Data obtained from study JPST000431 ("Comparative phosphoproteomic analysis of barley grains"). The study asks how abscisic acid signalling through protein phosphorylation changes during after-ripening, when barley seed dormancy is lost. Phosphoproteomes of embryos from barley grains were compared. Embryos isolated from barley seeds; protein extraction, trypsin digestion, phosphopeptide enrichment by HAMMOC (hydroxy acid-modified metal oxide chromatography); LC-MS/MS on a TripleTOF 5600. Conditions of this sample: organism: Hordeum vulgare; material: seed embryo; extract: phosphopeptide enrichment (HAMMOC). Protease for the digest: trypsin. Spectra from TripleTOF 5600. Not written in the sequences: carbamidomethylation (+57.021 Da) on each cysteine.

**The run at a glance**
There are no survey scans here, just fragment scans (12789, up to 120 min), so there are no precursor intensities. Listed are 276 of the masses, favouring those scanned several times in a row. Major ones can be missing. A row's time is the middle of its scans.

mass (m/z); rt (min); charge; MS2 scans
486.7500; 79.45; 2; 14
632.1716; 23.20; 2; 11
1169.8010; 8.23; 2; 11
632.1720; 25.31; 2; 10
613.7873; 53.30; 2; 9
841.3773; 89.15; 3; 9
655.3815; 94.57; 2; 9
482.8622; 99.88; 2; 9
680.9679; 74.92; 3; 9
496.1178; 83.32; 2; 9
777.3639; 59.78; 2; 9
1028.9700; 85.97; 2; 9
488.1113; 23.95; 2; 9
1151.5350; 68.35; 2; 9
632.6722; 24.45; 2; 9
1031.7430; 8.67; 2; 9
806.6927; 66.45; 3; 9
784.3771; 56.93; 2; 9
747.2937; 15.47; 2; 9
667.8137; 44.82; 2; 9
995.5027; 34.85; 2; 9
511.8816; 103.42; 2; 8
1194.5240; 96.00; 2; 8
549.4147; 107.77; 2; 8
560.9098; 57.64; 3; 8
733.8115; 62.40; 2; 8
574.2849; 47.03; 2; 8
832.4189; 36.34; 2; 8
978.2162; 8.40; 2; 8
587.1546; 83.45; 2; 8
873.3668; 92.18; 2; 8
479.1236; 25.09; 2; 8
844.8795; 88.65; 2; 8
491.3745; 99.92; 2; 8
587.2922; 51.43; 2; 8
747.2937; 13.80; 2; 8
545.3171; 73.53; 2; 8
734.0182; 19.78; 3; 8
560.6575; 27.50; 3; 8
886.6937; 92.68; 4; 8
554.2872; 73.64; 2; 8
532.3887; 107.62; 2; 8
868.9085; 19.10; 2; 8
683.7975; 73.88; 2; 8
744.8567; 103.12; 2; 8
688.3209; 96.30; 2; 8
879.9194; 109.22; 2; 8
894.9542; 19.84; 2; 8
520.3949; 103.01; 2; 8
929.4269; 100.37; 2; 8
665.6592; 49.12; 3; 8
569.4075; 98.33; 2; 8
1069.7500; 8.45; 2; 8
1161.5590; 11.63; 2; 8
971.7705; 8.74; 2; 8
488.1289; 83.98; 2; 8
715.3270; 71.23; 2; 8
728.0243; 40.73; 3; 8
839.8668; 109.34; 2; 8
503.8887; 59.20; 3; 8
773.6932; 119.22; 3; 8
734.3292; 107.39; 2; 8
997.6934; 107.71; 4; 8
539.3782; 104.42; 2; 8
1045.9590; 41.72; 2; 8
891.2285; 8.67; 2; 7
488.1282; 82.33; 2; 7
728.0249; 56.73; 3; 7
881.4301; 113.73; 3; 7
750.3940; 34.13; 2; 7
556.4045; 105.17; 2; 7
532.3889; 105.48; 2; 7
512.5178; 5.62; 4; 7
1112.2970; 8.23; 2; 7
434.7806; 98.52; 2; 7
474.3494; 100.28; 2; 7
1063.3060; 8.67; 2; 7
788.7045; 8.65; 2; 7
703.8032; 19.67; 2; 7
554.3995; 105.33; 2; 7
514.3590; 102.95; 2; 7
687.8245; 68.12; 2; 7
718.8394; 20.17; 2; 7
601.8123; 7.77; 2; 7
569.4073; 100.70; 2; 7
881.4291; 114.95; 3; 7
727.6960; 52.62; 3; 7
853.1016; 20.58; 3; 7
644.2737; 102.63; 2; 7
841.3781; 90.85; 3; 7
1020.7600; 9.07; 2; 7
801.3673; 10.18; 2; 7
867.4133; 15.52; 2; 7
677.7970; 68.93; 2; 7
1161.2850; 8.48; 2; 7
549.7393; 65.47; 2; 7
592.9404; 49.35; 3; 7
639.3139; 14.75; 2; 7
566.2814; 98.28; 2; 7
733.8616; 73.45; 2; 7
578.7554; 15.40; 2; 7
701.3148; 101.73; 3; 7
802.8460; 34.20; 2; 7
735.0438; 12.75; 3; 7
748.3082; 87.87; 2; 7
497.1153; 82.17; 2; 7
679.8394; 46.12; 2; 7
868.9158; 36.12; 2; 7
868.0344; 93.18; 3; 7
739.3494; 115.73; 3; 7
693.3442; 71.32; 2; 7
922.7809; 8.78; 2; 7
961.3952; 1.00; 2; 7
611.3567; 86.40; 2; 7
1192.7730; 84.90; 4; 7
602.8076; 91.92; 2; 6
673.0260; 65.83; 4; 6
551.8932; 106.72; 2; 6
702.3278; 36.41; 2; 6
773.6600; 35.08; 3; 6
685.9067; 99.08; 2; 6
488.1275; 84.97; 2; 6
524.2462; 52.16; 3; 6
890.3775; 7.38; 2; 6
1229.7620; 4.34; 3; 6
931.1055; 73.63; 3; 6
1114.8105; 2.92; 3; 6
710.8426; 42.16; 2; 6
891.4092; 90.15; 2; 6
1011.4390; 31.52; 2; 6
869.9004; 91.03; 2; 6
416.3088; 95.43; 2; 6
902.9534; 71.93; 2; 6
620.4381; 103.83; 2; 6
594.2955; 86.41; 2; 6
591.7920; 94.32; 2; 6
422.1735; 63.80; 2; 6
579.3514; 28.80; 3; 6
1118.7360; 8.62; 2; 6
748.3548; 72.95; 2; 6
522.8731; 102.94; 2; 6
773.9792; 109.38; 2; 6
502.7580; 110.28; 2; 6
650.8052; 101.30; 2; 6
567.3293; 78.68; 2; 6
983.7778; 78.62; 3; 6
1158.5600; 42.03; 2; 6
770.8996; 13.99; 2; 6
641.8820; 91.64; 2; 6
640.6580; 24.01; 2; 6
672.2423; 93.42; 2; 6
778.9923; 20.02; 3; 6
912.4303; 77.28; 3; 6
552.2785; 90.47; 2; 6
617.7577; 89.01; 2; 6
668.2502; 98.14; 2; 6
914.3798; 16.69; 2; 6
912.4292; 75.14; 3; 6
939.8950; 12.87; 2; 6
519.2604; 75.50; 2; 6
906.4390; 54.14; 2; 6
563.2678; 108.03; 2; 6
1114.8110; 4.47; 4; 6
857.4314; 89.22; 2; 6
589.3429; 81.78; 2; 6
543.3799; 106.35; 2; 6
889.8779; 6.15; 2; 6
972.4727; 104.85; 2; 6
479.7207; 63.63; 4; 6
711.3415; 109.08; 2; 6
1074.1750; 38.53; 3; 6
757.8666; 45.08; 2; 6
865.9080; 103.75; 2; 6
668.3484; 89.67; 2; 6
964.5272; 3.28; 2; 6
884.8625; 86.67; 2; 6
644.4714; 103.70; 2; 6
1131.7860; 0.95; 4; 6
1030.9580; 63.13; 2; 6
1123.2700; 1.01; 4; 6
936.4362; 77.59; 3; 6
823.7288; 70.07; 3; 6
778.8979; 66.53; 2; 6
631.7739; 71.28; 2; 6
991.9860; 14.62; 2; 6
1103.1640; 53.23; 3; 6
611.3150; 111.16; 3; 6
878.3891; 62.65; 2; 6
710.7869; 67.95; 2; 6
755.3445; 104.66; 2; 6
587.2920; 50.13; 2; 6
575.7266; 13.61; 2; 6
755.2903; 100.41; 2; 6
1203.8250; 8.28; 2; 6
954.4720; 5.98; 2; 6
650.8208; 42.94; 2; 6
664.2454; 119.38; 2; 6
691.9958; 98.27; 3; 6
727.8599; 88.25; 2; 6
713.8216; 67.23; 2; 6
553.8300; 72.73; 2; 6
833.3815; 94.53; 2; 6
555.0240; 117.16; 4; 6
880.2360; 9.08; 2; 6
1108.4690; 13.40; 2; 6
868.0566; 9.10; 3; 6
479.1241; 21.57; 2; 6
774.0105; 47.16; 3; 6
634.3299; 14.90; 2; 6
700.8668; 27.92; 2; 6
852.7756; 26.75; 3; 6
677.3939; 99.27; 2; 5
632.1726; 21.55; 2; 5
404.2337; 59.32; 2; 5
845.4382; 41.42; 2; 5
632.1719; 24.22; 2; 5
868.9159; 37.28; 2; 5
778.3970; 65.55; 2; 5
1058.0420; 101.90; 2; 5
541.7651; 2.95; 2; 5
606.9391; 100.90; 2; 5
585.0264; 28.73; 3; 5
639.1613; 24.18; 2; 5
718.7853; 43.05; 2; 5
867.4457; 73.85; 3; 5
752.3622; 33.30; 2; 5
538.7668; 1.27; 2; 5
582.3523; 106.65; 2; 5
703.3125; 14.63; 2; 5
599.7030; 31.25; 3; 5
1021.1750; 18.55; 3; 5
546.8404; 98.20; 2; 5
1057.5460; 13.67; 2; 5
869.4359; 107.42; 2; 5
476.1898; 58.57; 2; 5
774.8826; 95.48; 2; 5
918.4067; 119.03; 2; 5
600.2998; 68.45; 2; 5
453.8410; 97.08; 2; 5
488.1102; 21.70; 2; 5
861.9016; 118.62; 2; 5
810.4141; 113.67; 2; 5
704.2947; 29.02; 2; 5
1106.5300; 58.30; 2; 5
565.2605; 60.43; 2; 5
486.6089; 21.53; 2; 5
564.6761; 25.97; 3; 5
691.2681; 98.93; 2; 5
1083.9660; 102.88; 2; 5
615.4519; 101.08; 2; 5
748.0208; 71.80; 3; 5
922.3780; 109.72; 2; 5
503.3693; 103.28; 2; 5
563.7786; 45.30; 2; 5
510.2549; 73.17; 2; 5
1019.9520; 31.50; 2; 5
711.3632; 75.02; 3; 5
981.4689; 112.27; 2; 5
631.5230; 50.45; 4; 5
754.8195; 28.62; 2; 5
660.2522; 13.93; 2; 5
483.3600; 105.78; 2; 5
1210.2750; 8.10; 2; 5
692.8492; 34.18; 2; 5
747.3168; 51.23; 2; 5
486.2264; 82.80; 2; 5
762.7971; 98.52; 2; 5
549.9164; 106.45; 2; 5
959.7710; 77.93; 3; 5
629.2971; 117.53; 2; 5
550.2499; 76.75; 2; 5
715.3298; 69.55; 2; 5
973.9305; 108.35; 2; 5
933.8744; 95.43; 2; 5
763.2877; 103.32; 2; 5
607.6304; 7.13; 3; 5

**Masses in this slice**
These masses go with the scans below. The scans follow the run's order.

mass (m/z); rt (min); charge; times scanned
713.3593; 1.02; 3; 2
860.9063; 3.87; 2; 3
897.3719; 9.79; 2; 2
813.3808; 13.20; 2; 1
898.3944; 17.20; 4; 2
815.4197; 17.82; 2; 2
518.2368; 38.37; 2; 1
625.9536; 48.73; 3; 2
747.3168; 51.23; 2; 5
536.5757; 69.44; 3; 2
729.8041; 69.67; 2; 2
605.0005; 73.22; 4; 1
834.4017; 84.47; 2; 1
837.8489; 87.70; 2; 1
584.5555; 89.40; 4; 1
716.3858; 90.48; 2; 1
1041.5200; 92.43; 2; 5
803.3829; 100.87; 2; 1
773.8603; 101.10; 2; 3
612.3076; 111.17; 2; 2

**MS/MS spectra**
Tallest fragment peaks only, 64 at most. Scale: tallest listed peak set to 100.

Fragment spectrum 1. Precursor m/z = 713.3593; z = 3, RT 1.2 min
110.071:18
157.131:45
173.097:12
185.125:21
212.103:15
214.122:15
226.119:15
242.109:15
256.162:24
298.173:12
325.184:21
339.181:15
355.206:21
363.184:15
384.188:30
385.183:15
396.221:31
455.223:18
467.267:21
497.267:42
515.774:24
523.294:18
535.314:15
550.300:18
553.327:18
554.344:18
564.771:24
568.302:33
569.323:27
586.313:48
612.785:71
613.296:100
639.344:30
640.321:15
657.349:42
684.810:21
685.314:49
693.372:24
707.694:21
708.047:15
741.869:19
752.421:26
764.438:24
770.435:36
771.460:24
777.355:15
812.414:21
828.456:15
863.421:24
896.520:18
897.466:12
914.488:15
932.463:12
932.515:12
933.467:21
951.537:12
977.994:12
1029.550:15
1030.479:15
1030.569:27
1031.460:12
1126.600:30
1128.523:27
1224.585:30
Best hit: LAASATAALGSPPPAAAS(ph)PTAHK
Estimated confidence: 90%
Competing matches: LAASATAALGSPPPAAASPT(ph)AHK (prob. 10%)
What each peak is (best match): 110.071 imm H | 157.131 a2 | 185.125 b2 | 242.109 GSP internal | 256.162 b3 | 325.184 b4-H2O | 355.206 y3 | 396.221 b5-H2O | 497.267 b6-H2O | 568.302 b7-H2O | 586.313 b7 | 612.785 y12^2+ | 639.344 b8-H2O | 657.349 b8 | 684.810 y14^2+ | 693.372 y7-H3PO4 | 752.421 b9-H2O | 770.435 b9 | 914.488 b11 | 1029.550 y11-H3PO4 | 1030.479 y10 | 1126.600 y12-H3PO4 | 1224.585 y12

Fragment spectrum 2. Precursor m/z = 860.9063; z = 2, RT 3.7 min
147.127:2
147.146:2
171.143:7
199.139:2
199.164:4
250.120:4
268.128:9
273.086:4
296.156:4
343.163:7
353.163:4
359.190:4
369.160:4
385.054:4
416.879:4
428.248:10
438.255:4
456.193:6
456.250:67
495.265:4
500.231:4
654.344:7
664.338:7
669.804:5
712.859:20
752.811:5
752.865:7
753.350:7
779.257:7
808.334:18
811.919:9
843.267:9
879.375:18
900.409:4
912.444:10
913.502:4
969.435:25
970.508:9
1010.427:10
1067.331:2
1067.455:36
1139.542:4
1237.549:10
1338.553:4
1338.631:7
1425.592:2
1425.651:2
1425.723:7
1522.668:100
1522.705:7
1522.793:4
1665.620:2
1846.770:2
Best hit: VVPSTGIGMAANS(ph)PPSR
Estimated confidence: 98%
What each peak is: 343.163 PSTG internal | 456.250 y4 | 664.338 y14-H3PO4^2+ | 669.804 y13^2+ | 712.859 y15-H3PO4^2+ | 808.334 y7 | 811.919 parent-H3PO4^2+ | 879.375 y8 | 912.444 y9-H3PO4 | 1010.427 y9 | 1139.542 y12-H3PO4 | 1237.549 y12 | 1425.592 y14 | 1522.668 y15

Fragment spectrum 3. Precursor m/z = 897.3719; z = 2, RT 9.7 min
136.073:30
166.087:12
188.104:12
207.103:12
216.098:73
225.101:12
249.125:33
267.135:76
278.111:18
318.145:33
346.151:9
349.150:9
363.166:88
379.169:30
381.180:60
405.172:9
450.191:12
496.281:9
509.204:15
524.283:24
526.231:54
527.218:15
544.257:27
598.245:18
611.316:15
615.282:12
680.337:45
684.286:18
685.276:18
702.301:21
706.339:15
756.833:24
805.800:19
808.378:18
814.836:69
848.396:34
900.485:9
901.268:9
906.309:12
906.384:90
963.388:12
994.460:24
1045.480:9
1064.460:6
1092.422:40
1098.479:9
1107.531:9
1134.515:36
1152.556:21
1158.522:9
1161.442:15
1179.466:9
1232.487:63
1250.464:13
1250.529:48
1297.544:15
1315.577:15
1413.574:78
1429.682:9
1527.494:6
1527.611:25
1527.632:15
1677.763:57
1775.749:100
Best hit: VISHSSS(ph)GAGESAYNTF
Estimated confidence: 90%
Competing matches: VISHSS(ph)SGAGESAYNTF (prob. 10%)
What each peak is (best match): 136.073 imm Y | 166.087 y1 | 188.104 NT-CO internal | 216.098 NT internal | 225.101 SH internal | 249.125 y2-H2O | 267.135 y2 | 349.150 AYN internal | 363.166 y3-H2O | 381.180 y3 | 524.283 b5 | 526.231 y4-H2O | 527.218 y4-NH3 | 598.245 y5-NH3 | 611.316 b6 | 615.282 y5 | 680.337 b7-H3PO4 | 684.286 y6-H2O | 685.276 y6-NH3 | 702.301 y6 | 814.836 b16^2+ | 848.396 parent-H3PO4^2+ | 906.384 b9 | 963.388 b10 | 994.460 b11-H3PO4 | 1092.422 b11 | 1161.442 b12-H2O | 1179.466 b12 | 1232.487 b13-H2O | 1250.529 b13 | 1315.577 b14-H3PO4 | 1413.574 b14 | 1527.611 b15

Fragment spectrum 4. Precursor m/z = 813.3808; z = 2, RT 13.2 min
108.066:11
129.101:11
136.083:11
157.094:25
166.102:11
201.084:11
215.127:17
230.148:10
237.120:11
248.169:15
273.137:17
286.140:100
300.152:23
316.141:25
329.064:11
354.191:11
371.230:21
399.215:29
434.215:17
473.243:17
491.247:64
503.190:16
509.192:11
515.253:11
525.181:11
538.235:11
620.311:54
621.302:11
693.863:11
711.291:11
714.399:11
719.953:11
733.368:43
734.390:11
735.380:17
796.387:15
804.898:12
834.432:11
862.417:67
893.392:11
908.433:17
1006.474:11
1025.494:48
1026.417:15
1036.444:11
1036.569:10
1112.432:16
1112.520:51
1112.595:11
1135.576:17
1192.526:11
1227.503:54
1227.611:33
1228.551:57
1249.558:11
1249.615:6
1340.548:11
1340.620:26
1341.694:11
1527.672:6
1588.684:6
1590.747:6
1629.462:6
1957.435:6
Best hit: VGELDSYEIEGGETK
Estimated confidence: 99%
What each peak is: 129.101 a2 | 157.094 b2 | 230.148 y2-H2O | 286.140 b3 | 473.243 y5-H2O | 491.247 y5 | 733.368 y7 | 862.417 y8 | 893.392 b8 | 1006.474 b9 | 1025.494 y9 | 1112.520 y10 | 1192.526 b11 | 1249.558 b12 | 1340.620 y12

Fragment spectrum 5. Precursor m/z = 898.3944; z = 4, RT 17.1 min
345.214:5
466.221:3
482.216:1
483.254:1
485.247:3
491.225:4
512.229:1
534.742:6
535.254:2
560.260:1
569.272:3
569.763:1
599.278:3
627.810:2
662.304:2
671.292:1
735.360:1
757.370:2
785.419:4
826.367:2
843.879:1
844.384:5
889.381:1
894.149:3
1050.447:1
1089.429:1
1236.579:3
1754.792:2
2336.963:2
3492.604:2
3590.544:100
Best hit: RGGVDNASSHSSVSGATDSFSGLNLDKDDDSS(ph)PTK
Estimated confidence: 20%
Competing matches: RGGVDNASSHSSVS(ph)GATDSFSGLNLDKDDDSSPTK (prob. 15%); RGGVDNASSHSS(ph)VSGATDSFSGLNLDKDDDSSPTK (prob. 10%)
What each peak is (best match): 345.214 y3 | 482.216 b10-H2O^2+ | 485.247 b5 | 491.225 b10^2+ | 534.742 b11^2+ | 599.278 b6 | 662.304 b14-H2O^2+ | 757.370 b8 | 826.367 b9-H2O | 844.384 b9 | 894.149 parent-NH3^4+ | 1050.447 b11-H2O | 1236.579 b13-H2O | 1754.792 b19-H2O | 2336.963 y22 | 3590.544 parent

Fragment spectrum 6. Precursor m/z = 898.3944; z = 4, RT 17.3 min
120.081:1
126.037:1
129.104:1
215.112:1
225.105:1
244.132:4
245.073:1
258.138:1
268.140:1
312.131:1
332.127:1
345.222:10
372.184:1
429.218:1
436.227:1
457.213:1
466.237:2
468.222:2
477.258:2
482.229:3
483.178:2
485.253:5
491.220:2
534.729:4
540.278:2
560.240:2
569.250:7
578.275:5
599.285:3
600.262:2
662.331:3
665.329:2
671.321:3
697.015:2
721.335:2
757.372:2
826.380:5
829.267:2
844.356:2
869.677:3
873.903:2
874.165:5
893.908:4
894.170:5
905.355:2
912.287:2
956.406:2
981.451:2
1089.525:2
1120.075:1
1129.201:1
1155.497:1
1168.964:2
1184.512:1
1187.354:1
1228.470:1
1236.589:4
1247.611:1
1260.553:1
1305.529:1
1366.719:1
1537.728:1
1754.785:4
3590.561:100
Best hit: RGGVDNASSHSSVSGATDSFSGLNLDKDDDSS(ph)PTK
Estimated confidence: 25%
Competing matches: RGGVDNASSHSSVSGATDSFSGLNLDKDDDS(ph)SPTK (prob. 5%); RGGVDNASSHSS(ph)VSGATDSFSGLNLDKDDDSSPTK (prob. 5%)
What each peak is (best match): 120.081 imm F | 129.104 y1-H2O | 244.132 VSG internal | 312.131 SSH internal | 468.222 b5-NH3 | 482.229 b10-H2O^2+ | 485.253 b5 | 491.220 b10^2+ | 569.250 b12-H2O^2+ | 599.285 b6 | 671.321 b14^2+ | 757.372 b8 | 826.380 b9-H2O | 873.903 parent-H3PO4^4+ | 893.908 parent-H2O^4+ | 981.451 b10 | 1155.497 b12 | 1236.589 b13-H2O | 1754.785 b19-H2O | 3590.561 parent

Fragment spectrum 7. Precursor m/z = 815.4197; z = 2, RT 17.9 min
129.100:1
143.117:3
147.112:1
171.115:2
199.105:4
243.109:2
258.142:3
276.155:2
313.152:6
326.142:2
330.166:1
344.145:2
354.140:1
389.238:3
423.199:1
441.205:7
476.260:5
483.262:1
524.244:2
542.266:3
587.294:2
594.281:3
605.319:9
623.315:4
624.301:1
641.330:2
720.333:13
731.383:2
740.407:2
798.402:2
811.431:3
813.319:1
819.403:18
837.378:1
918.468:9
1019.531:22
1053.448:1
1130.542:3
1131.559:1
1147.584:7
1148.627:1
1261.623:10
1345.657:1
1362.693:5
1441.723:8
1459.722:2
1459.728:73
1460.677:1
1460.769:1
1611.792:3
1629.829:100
Best hit: GLPTNQTVVDESLEK
Estimated confidence: 99%
What each peak is: 143.117 a2 | 147.112 y1 | 171.115 b2 | 243.109 NQ internal | 258.142 y2-H2O | 276.155 y2 | 313.152 PTN internal | 330.166 ESL internal | 344.145 VDE internal | 389.238 y3 | 483.262 b5 | 587.294 y5-H2O | 594.281 b6-NH3 | 605.319 y5 | 641.330 PTNQTV internal | 720.333 y6 | 811.431 b8 | 819.403 y7 | 918.468 y8 | 1019.531 y9 | 1130.542 y10-NH3 | 1147.584 y10 | 1261.623 y11 | 1345.657 y12-NH3 | 1362.693 y12 | 1441.723 y13-H2O | 1459.728 y13 | 1629.829 parent

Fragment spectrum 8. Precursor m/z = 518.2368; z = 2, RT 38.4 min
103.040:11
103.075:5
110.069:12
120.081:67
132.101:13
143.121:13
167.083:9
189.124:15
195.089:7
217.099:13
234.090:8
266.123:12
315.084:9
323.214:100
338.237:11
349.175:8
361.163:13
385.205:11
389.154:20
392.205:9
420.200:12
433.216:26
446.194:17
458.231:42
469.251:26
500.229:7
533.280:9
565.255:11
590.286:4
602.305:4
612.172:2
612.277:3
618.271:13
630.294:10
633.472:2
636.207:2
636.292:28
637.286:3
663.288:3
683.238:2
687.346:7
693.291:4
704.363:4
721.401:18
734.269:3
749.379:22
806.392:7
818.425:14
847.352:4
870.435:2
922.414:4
Best hit: FS(ph)PGHGAIGL
Estimated confidence: 90%
What each peak is: 110.069 imm H | 120.081 imm F | 132.101 y1 | 189.124 y2 | 217.099 b2-H3PO4 | 266.123 HGA internal | 420.200 PGHGA internal | 469.251 parent-H3PO4^2+ | 565.255 b6-H3PO4 | 636.292 b7-H3PO4 | 721.401 y8 | 734.269 b7 | 749.379 b8-H3PO4 | 806.392 b9-H3PO4 | 847.352 b8

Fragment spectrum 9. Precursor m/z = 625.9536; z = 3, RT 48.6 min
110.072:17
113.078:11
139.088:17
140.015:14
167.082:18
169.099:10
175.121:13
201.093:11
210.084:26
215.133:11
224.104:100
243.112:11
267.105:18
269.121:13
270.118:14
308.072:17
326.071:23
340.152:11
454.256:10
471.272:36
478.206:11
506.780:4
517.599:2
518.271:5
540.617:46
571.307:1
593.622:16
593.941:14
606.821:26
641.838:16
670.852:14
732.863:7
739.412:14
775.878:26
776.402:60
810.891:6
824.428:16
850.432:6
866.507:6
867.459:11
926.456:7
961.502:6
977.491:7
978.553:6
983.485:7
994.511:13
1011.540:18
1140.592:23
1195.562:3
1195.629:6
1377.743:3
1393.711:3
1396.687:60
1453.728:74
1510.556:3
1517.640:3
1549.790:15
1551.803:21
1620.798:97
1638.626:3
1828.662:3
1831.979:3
Best hit: ASS(ph)PGGGAAEQQQRPAAGR
Estimated confidence: 55%
Competing matches: AS(ph)SPGGGAAEQQQRPAAGR (prob. 35%)
What each peak is (best match): 175.121 y1 | 326.071 b3 | 471.272 y5 | 517.599 y16^3+ | 641.838 y12^2+ | 775.878 y16^2+ | 994.511 y9-NH3 | 1011.540 y9 | 1140.592 y10 | 1396.687 y14 | 1453.728 y15

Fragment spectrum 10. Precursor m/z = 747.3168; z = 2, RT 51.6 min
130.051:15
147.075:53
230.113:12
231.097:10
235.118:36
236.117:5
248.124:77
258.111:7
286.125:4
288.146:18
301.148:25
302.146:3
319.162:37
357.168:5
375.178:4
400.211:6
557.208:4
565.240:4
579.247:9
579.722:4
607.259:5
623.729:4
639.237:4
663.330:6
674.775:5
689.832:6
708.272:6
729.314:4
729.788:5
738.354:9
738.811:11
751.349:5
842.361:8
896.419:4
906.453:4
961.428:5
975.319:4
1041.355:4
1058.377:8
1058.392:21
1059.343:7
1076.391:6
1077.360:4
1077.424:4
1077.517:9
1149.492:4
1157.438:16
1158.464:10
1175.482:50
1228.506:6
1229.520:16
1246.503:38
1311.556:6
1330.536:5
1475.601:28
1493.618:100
Best hit: HPAS(ph)PSSSSGTVATQ
Estimated confidence: 45%
Competing matches: HPASPS(ph)SSSGTVATQ (prob. 30%); HPASPSS(ph)SSGTVATQ (prob. 10%); HPASPSSSS(ph)GTVATQ (prob. 5%)
What each peak is (best match): 130.051 y1-NH3 | 147.075 y1 | 230.113 y2-H2O | 231.097 y2-NH3 | 235.118 b2 | 248.124 y2 | 288.146 b3-H2O | 301.148 y3-H2O | 319.162 y3 | 375.178 b4-H3PO4 | 639.237 b6-H2O | 663.330 y7 | 738.811 parent-NH3^2+ | 1058.392 b11-H2O | 1076.391 b11 | 1077.517 b12-H3PO4 | 1175.482 b12 | 1228.506 b13-H2O | 1246.503 b13 | 1493.618 parent

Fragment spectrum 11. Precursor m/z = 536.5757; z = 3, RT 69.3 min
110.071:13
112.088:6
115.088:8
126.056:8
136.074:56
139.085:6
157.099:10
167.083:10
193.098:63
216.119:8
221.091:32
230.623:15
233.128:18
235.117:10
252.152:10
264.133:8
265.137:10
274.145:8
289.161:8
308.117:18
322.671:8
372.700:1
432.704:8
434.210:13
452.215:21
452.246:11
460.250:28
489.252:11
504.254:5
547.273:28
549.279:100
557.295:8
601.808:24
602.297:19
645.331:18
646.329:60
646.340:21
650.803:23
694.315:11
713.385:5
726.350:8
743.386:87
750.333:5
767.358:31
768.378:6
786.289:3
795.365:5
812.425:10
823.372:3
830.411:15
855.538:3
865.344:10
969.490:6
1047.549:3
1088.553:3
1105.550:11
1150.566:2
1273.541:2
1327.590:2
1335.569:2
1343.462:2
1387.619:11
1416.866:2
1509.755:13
Best hit: GYSPHRS(ph)PPPYGGR
Estimated confidence: 80%
Competing matches: GYS(ph)PHRSPPPYGGR (prob. 15%)
What each peak is (best match): 110.071 imm H | 136.074 imm Y | 193.098 a2 | 221.091 b2 | 235.117 PH internal | 289.161 y3 | 432.704 b8-H3PO4^2+ | 434.210 y4-H2O | 549.279 y5 | 601.808 y11-H3PO4^2+ | 645.331 y12-H3PO4^2+ | 646.329 y6 | 650.803 y11^2+ | 694.315 y12^2+ | 726.350 y7-NH3 | 743.386 y7 | 767.358 b7-H3PO4 | 865.344 b7 | 1105.550 y10-H3PO4 | 1387.619 y12

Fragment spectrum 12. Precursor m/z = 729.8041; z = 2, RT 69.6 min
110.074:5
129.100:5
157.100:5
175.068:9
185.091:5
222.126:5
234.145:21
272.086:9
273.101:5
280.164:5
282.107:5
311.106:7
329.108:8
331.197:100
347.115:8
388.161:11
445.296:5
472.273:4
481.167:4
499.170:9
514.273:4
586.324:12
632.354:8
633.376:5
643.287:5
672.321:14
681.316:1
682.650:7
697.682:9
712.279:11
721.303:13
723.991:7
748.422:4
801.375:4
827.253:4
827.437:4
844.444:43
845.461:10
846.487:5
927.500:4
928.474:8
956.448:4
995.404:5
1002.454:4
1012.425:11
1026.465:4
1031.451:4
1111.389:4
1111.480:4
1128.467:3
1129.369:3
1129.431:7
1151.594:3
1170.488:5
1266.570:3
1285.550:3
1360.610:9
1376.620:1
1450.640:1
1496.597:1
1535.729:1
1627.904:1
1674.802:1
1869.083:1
Best hit: SSDGS(ph)TPDSTLPSK
Estimated confidence: 50%
Competing matches: SSDGST(ph)PDSTLPSK (prob. 35%)
What each peak is (best match): 129.100 y1-H2O | 175.068 b2 | 185.091 PS internal | 234.145 y2 | 272.086 b3-H2O | 329.108 b4-H2O | 331.197 y3 | 347.115 b4 | 632.354 y6 | 721.303 parent-NH3^2+ | 827.253 b8 | 844.444 y8 | 928.474 y9-NH3

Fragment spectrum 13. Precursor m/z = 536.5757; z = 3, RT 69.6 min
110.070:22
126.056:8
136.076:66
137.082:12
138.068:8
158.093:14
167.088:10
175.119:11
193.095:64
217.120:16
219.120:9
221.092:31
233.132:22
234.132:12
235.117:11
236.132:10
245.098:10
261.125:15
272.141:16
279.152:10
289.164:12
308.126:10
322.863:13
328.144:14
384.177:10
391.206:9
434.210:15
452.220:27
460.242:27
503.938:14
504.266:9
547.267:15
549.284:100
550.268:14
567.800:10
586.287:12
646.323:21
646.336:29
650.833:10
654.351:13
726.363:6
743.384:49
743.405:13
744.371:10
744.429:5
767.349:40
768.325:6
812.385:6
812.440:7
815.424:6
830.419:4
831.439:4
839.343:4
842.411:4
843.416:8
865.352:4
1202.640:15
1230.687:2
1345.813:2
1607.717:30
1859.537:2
Best hit: GYS(ph)PHRSPPPYGGR
Estimated confidence: 80%
Competing matches: GYSPHRS(ph)PPPYGGR (prob. 15%)
What each peak is (best match): 110.070 imm H | 136.076 imm Y | 158.093 y1-NH3 | 175.119 y1 | 193.095 a2 | 221.092 b2 | 261.125 PY internal | 272.141 y3-NH3 | 289.164 y3 | 384.177 b7-H3PO4^2+ | 452.220 y4 | 549.284 y5 | 646.336 y6 | 726.363 y7-NH3 | 743.384 y7 | 767.349 b7-H3PO4 | 830.419 y8 | 865.352 b7 | 1202.640 y11-H2O | 1607.717 parent

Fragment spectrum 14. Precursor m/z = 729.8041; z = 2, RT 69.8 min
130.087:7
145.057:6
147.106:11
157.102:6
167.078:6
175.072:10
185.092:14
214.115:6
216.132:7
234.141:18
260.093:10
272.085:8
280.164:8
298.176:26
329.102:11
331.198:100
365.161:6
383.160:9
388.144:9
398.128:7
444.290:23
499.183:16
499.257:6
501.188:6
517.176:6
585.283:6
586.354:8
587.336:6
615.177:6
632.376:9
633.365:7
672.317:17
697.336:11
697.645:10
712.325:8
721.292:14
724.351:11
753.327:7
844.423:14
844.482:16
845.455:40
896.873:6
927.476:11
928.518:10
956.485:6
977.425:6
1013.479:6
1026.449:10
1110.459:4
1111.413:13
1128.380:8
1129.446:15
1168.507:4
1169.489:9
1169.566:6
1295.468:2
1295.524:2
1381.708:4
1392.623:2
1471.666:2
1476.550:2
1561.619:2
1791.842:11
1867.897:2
Best hit: SSDGST(ph)PDSTLPSK
Estimated confidence: 65%
Competing matches: SSDGSTPDS(ph)TLPSK (prob. 20%); SSDGS(ph)TPDSTLPSK (prob. 5%); SSDGSTPDST(ph)LPSK (prob. 5%)
What each peak is (best match): 130.087 y1-NH3 | 175.072 b2 | 216.132 y2-H2O | 234.141 y2 | 272.085 b3-H2O | 280.164 LPS-H2O internal | 298.176 LPS internal | 331.198 y3 | 444.290 y4 | 615.177 b6 | 721.292 parent-NH3^2+ | 927.476 y9-H3PO4 | 1169.489 y11

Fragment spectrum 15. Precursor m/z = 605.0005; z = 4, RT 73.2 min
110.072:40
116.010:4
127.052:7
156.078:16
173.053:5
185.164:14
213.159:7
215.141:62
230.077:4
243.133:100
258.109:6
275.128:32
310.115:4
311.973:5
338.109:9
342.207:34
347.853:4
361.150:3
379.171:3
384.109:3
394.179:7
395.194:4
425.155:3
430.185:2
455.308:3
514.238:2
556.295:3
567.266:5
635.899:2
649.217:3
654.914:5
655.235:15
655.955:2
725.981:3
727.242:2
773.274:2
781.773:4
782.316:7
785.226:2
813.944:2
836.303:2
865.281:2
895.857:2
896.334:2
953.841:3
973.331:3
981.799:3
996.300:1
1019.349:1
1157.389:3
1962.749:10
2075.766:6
Best hit: LEVIGN(deam)GGNPDGHDDEDDHHHH
Estimated confidence: 25%
Competing matches: LEVIGNGGN(deam)PDGHDDEDDHHHH (prob. 20%)
What each peak is (best match): 110.072 imm H | 156.078 y1 | 185.164 VI-CO internal | 213.159 VI internal | 215.141 a2 | 230.077 GN(deam)G internal | 243.133 b2 | 275.128 y2-H2O | 310.115 DGH internal | 342.207 b3 | 635.899 y17^3+ | 654.914 y18^3+ | 781.773 y13^2+ | 973.331 y18-NH3^2+ | 2075.766 y19

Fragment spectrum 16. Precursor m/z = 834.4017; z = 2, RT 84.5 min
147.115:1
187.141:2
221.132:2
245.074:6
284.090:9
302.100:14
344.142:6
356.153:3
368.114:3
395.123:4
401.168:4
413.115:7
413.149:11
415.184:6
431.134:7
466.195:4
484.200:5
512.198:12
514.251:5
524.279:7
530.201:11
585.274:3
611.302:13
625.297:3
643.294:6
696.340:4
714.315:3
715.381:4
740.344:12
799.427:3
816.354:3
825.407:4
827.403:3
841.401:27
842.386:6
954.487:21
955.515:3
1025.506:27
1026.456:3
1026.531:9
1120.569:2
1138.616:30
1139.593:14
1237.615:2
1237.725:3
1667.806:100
Best hit: EGDEVLALTESTFEK
Estimated confidence: 99%
What each peak is: 147.115 y1 | 284.090 b3-H2O | 302.100 b3 | 401.168 GDEV internal | 431.134 b4 | 512.198 b5-H2O | 524.279 y4 | 530.201 b5 | 611.302 y5 | 643.294 b6 | 740.344 y6 | 825.407 parent-H2O^2+ | 827.403 b8 | 841.401 y7 | 954.487 y8 | 1025.506 y9 | 1120.569 y10-H2O | 1138.616 y10 | 1667.806 parent

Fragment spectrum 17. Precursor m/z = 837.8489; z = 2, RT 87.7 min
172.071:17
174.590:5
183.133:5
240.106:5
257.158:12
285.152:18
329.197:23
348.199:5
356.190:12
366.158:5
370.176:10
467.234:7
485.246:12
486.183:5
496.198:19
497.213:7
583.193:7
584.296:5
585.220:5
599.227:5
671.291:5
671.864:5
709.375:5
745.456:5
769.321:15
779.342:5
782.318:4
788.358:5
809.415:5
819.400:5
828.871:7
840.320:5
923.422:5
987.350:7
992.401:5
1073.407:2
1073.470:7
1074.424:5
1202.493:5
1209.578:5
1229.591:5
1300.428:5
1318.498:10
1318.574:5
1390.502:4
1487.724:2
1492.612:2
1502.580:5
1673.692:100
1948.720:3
Best hit: GNIADSEM(ox)ASVSS(ph)PGR at M+1
Estimated confidence: 80%
Competing matches: GNIADSEM(ox)ASVS(ph)SPGR at M+1 (prob. 5%)
What each peak is (best match): 172.071 b2 | 257.158 a3 | 285.152 b3 | 329.197 y3 | 356.190 b4 | 485.246 y5-H3PO4 | 496.198 y4 | 769.321 y7 | 788.358 parent-H3PO4^2+ | 992.401 b10 | 1073.470 b11-H2O | 1074.424 b11-NH3 | 1318.498 y12

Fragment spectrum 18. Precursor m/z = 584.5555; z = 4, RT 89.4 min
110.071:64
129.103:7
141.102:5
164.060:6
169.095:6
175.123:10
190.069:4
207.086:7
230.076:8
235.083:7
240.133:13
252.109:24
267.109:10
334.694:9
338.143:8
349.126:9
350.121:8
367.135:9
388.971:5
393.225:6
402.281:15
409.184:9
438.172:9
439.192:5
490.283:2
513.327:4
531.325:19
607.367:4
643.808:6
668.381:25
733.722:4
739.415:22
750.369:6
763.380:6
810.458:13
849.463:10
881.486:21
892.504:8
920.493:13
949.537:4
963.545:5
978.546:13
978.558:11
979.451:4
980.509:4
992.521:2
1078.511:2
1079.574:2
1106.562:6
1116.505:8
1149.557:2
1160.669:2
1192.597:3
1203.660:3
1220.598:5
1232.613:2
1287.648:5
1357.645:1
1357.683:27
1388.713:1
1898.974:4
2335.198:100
Best hit: HNDAPGVRPGDLGAPAAAHEVKR
Estimated confidence: 99%
What each peak is: 110.071 imm H | 141.102 AP-CO internal | 169.095 AP internal | 230.076 ND internal | 235.083 b2-NH3 | 240.133 APA internal | 252.109 b2 | 267.109 HE internal | 334.694 y5^2+ | 338.143 AHE internal | 349.126 b3-H2O | 367.135 b3 | 402.281 y3 | 409.184 AAHE internal | 438.172 b4 | 531.325 y4 | 643.808 b13^2+ | 668.381 y5 | 739.415 y6 | 763.380 b16^2+ | 810.458 y7 | 881.486 y8 | 949.537 y19^2+ | 978.546 y9 | 1116.505 b11 | 1357.645 b14 | 2335.198 parent

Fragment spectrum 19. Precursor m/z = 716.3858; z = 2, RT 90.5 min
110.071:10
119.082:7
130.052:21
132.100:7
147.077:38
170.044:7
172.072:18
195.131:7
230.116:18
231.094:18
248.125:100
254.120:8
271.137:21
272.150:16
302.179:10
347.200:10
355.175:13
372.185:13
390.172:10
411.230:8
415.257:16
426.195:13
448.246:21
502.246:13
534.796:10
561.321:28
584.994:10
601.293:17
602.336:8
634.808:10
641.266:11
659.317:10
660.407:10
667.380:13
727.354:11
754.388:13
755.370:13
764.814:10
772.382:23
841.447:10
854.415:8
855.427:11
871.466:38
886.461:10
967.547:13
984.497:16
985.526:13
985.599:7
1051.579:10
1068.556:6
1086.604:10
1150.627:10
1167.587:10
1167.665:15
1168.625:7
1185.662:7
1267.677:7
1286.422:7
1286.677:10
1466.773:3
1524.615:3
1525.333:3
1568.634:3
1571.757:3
Best hit: NGVTATDLVLTVTQ
Estimated confidence: 99%
What each peak is: 130.052 y1-NH3 | 147.077 y1 | 172.072 b2 | 230.116 y2-H2O | 231.094 y2-NH3 | 248.125 y2 | 271.137 b3 | 372.185 b4 | 415.257 LTVT internal | 426.195 b5-NH3 | 448.246 y4 | 561.321 y5 | 755.370 b8-NH3 | 772.382 b8 | 854.415 b9-NH3 | 871.466 b9 | 1068.556 b11-NH3 | 1267.677 b13-H2O

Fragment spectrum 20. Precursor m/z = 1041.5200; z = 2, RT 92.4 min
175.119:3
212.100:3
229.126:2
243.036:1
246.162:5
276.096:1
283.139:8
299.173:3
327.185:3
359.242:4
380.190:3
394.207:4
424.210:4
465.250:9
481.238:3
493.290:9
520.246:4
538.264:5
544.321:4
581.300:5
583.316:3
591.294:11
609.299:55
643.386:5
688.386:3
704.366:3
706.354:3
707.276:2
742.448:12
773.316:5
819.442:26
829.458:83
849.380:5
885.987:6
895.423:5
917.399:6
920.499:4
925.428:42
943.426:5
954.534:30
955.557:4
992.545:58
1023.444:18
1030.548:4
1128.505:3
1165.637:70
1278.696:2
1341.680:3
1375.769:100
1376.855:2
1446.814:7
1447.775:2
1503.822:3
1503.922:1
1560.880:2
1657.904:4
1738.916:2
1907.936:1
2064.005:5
Best hit: S(ph)GSLPGGAPLPNPDVVNALAR
Estimated confidence: 65%
Competing matches: SGS(ph)LPGGAPLPNPDVVNALAR (prob. 35%)
What each peak is (best match): 175.119 y1 | 229.126 y2-NH3 | 283.139 PGGA internal | 299.173 NAL internal | 359.242 y3 | 380.190 PGGAP internal | 481.238 b6-H3PO4 | 538.264 b7-H3PO4 | 544.321 y5 | 583.316 y11^2+ | 609.299 b8-H3PO4 | 643.386 y6 | 688.386 y13^2+ | 706.354 b9-H3PO4 | 707.276 b8 | 742.448 y7 | 819.442 b10-H3PO4 | 829.458 y17^2+ | 885.987 y18^2+ | 917.399 b10 | 920.499 y19-H2O^2+ | 954.534 y9 | 992.545 parent-H3PO4^2+ | 1030.548 b12-H3PO4 | 1128.505 b12 | 1165.637 y11 | 1278.696 y12 | 1341.680 b15-H3PO4 | 1375.769 y13 | 1446.814 y14 | 1503.822 y15 | 1657.904 y17 | 1738.916 b19-H3PO4 | 1907.936 b20

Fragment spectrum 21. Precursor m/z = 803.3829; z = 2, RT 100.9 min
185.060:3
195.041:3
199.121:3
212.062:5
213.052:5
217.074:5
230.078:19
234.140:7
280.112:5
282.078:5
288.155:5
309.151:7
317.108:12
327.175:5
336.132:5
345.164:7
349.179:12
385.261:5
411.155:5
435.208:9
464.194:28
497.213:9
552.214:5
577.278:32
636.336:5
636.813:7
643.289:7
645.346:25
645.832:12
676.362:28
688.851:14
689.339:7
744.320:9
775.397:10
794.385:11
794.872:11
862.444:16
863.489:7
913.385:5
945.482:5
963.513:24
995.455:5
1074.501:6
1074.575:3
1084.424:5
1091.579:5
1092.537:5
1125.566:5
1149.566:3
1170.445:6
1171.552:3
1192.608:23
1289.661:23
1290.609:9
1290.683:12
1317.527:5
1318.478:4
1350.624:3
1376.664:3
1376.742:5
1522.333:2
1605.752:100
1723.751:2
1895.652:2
Best hit: DNSPTQTSVVIDDSK
Estimated confidence: 99%
What each peak is: 213.052 b2-NH3 | 230.078 b2 | 234.140 y2 | 288.155 TSV internal | 317.108 b3 | 464.194 y4 | 577.278 y5 | 636.336 y12-H2O^2+ | 636.813 y12-NH3^2+ | 676.362 y6 | 688.851 y13^2+ | 744.320 b7 | 794.385 parent-H2O^2+ | 794.872 parent-NH3^2+ | 862.444 y8 | 913.385 b9-NH3 | 945.482 y9-H2O | 963.513 y9 | 1091.579 y10 | 1192.608 y11 | 1289.661 y12 | 1376.664 y13

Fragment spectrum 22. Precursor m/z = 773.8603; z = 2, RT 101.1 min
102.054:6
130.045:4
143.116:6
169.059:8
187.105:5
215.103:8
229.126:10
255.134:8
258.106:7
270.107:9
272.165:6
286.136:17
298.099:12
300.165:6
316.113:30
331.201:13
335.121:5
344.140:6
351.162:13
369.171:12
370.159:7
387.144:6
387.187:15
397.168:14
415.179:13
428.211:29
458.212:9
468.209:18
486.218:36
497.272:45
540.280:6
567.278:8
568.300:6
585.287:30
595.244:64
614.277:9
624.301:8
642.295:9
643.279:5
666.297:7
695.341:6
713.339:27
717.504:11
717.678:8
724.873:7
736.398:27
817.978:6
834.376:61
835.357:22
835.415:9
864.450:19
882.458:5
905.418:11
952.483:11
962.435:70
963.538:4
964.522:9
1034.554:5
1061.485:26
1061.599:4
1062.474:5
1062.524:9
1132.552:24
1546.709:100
Best hit: EGEVAVGAPAAPS(ph)PSK
Estimated confidence: 90%
Competing matches: EGEVAVGAPAAPSPS(ph)K (prob. 10%)
What each peak is (best match): 102.054 a1 | 169.059 b2-H2O | 298.099 b3-H2O | 316.113 b3 | 331.201 y3 | 387.187 a4 | 397.168 b4-H2O | 415.179 b4 | 468.209 b5-H2O | 486.218 b5 | 497.272 y5-H3PO4 | 567.278 b6-H2O | 568.300 y6-H3PO4 | 585.287 b6 | 595.244 y5 | 624.301 b7-H2O | 666.297 y6 | 695.341 b8-H2O | 713.339 b8 | 724.873 parent-H3PO4^2+ | 736.398 y8-H3PO4 | 834.376 y8 | 864.450 y10-H3PO4 | 905.418 y9 | 952.483 b11 | 962.435 y10 | 963.538 y11-H3PO4 | 1034.554 y12-H3PO4 | 1061.485 y11 | 1132.552 y12 | 1546.709 parent

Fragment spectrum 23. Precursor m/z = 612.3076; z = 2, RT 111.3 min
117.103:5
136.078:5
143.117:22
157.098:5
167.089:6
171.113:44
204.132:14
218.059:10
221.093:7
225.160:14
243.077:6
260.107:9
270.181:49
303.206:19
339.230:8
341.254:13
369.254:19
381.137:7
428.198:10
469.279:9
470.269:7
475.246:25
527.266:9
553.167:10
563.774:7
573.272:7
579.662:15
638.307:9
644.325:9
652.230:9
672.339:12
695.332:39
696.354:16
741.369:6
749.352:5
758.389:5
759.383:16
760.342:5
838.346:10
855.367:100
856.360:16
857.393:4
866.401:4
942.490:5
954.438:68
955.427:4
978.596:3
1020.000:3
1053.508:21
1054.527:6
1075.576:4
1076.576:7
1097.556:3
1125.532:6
Best hit: VAVVCGYGDVGK
Estimated confidence: 99%
What each peak is: 136.078 imm Y | 143.117 a2 | 157.098 VG internal | 171.113 b2 | 204.132 y2 | 218.059 CG internal | 221.093 GY internal | 260.107 VC internal | 270.181 b3 | 303.206 y3 | 341.254 a4 | 369.254 b4 | 475.246 y5 | 527.266 y10^2+ | 638.307 y6 | 695.332 y7 | 749.352 b7 | 838.346 y8-NH3 | 855.367 y8 | 954.438 y9 | 1053.508 y10

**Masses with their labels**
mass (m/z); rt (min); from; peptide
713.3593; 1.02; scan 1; LAASATAALGSPPPAAAS(ph)PTAHK (site uncertain)
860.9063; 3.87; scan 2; VVPSTGIGMAANS(ph)PPSR
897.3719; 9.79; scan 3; VISHSSS(ph)GAGESAYNTF (site uncertain)
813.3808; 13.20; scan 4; VGELDSYEIEGGETK
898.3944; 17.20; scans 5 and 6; RGGVDNASSHSSVSGATDSFSGLNLDKDDDSS(ph)PTK (only a guess)
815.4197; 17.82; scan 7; GLPTNQTVVDESLEK
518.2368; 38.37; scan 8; FS(ph)PGHGAIGL
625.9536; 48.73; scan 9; ASS(ph)PGGGAAEQQQRPAAGR (site uncertain)
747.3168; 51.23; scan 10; HPAS(ph)PSSSSGTVATQ (site uncertain)
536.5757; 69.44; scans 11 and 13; GYSPHRS(ph)PPPYGGR (site uncertain)
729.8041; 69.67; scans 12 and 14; SSDGST(ph)PDSTLPSK (site uncertain)
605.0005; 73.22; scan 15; LEVIGN(deam)GGNPDGHDDEDDHHHH (only a guess)
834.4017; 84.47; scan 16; EGDEVLALTESTFEK
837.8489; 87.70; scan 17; GNIADSEM(ox)ASVSS(ph)PGR at M+1 (site uncertain)
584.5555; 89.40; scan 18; HNDAPGVRPGDLGAPAAAHEVKR
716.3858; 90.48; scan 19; NGVTATDLVLTVTQ
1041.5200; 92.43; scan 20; S(ph)GSLPGGAPLPNPDVVNALAR (site uncertain)
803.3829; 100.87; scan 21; DNSPTQTSVVIDDSK
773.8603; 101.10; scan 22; EGEVAVGAPAAPS(ph)PSK (site uncertain)
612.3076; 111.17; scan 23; VAVVCGYGDVGK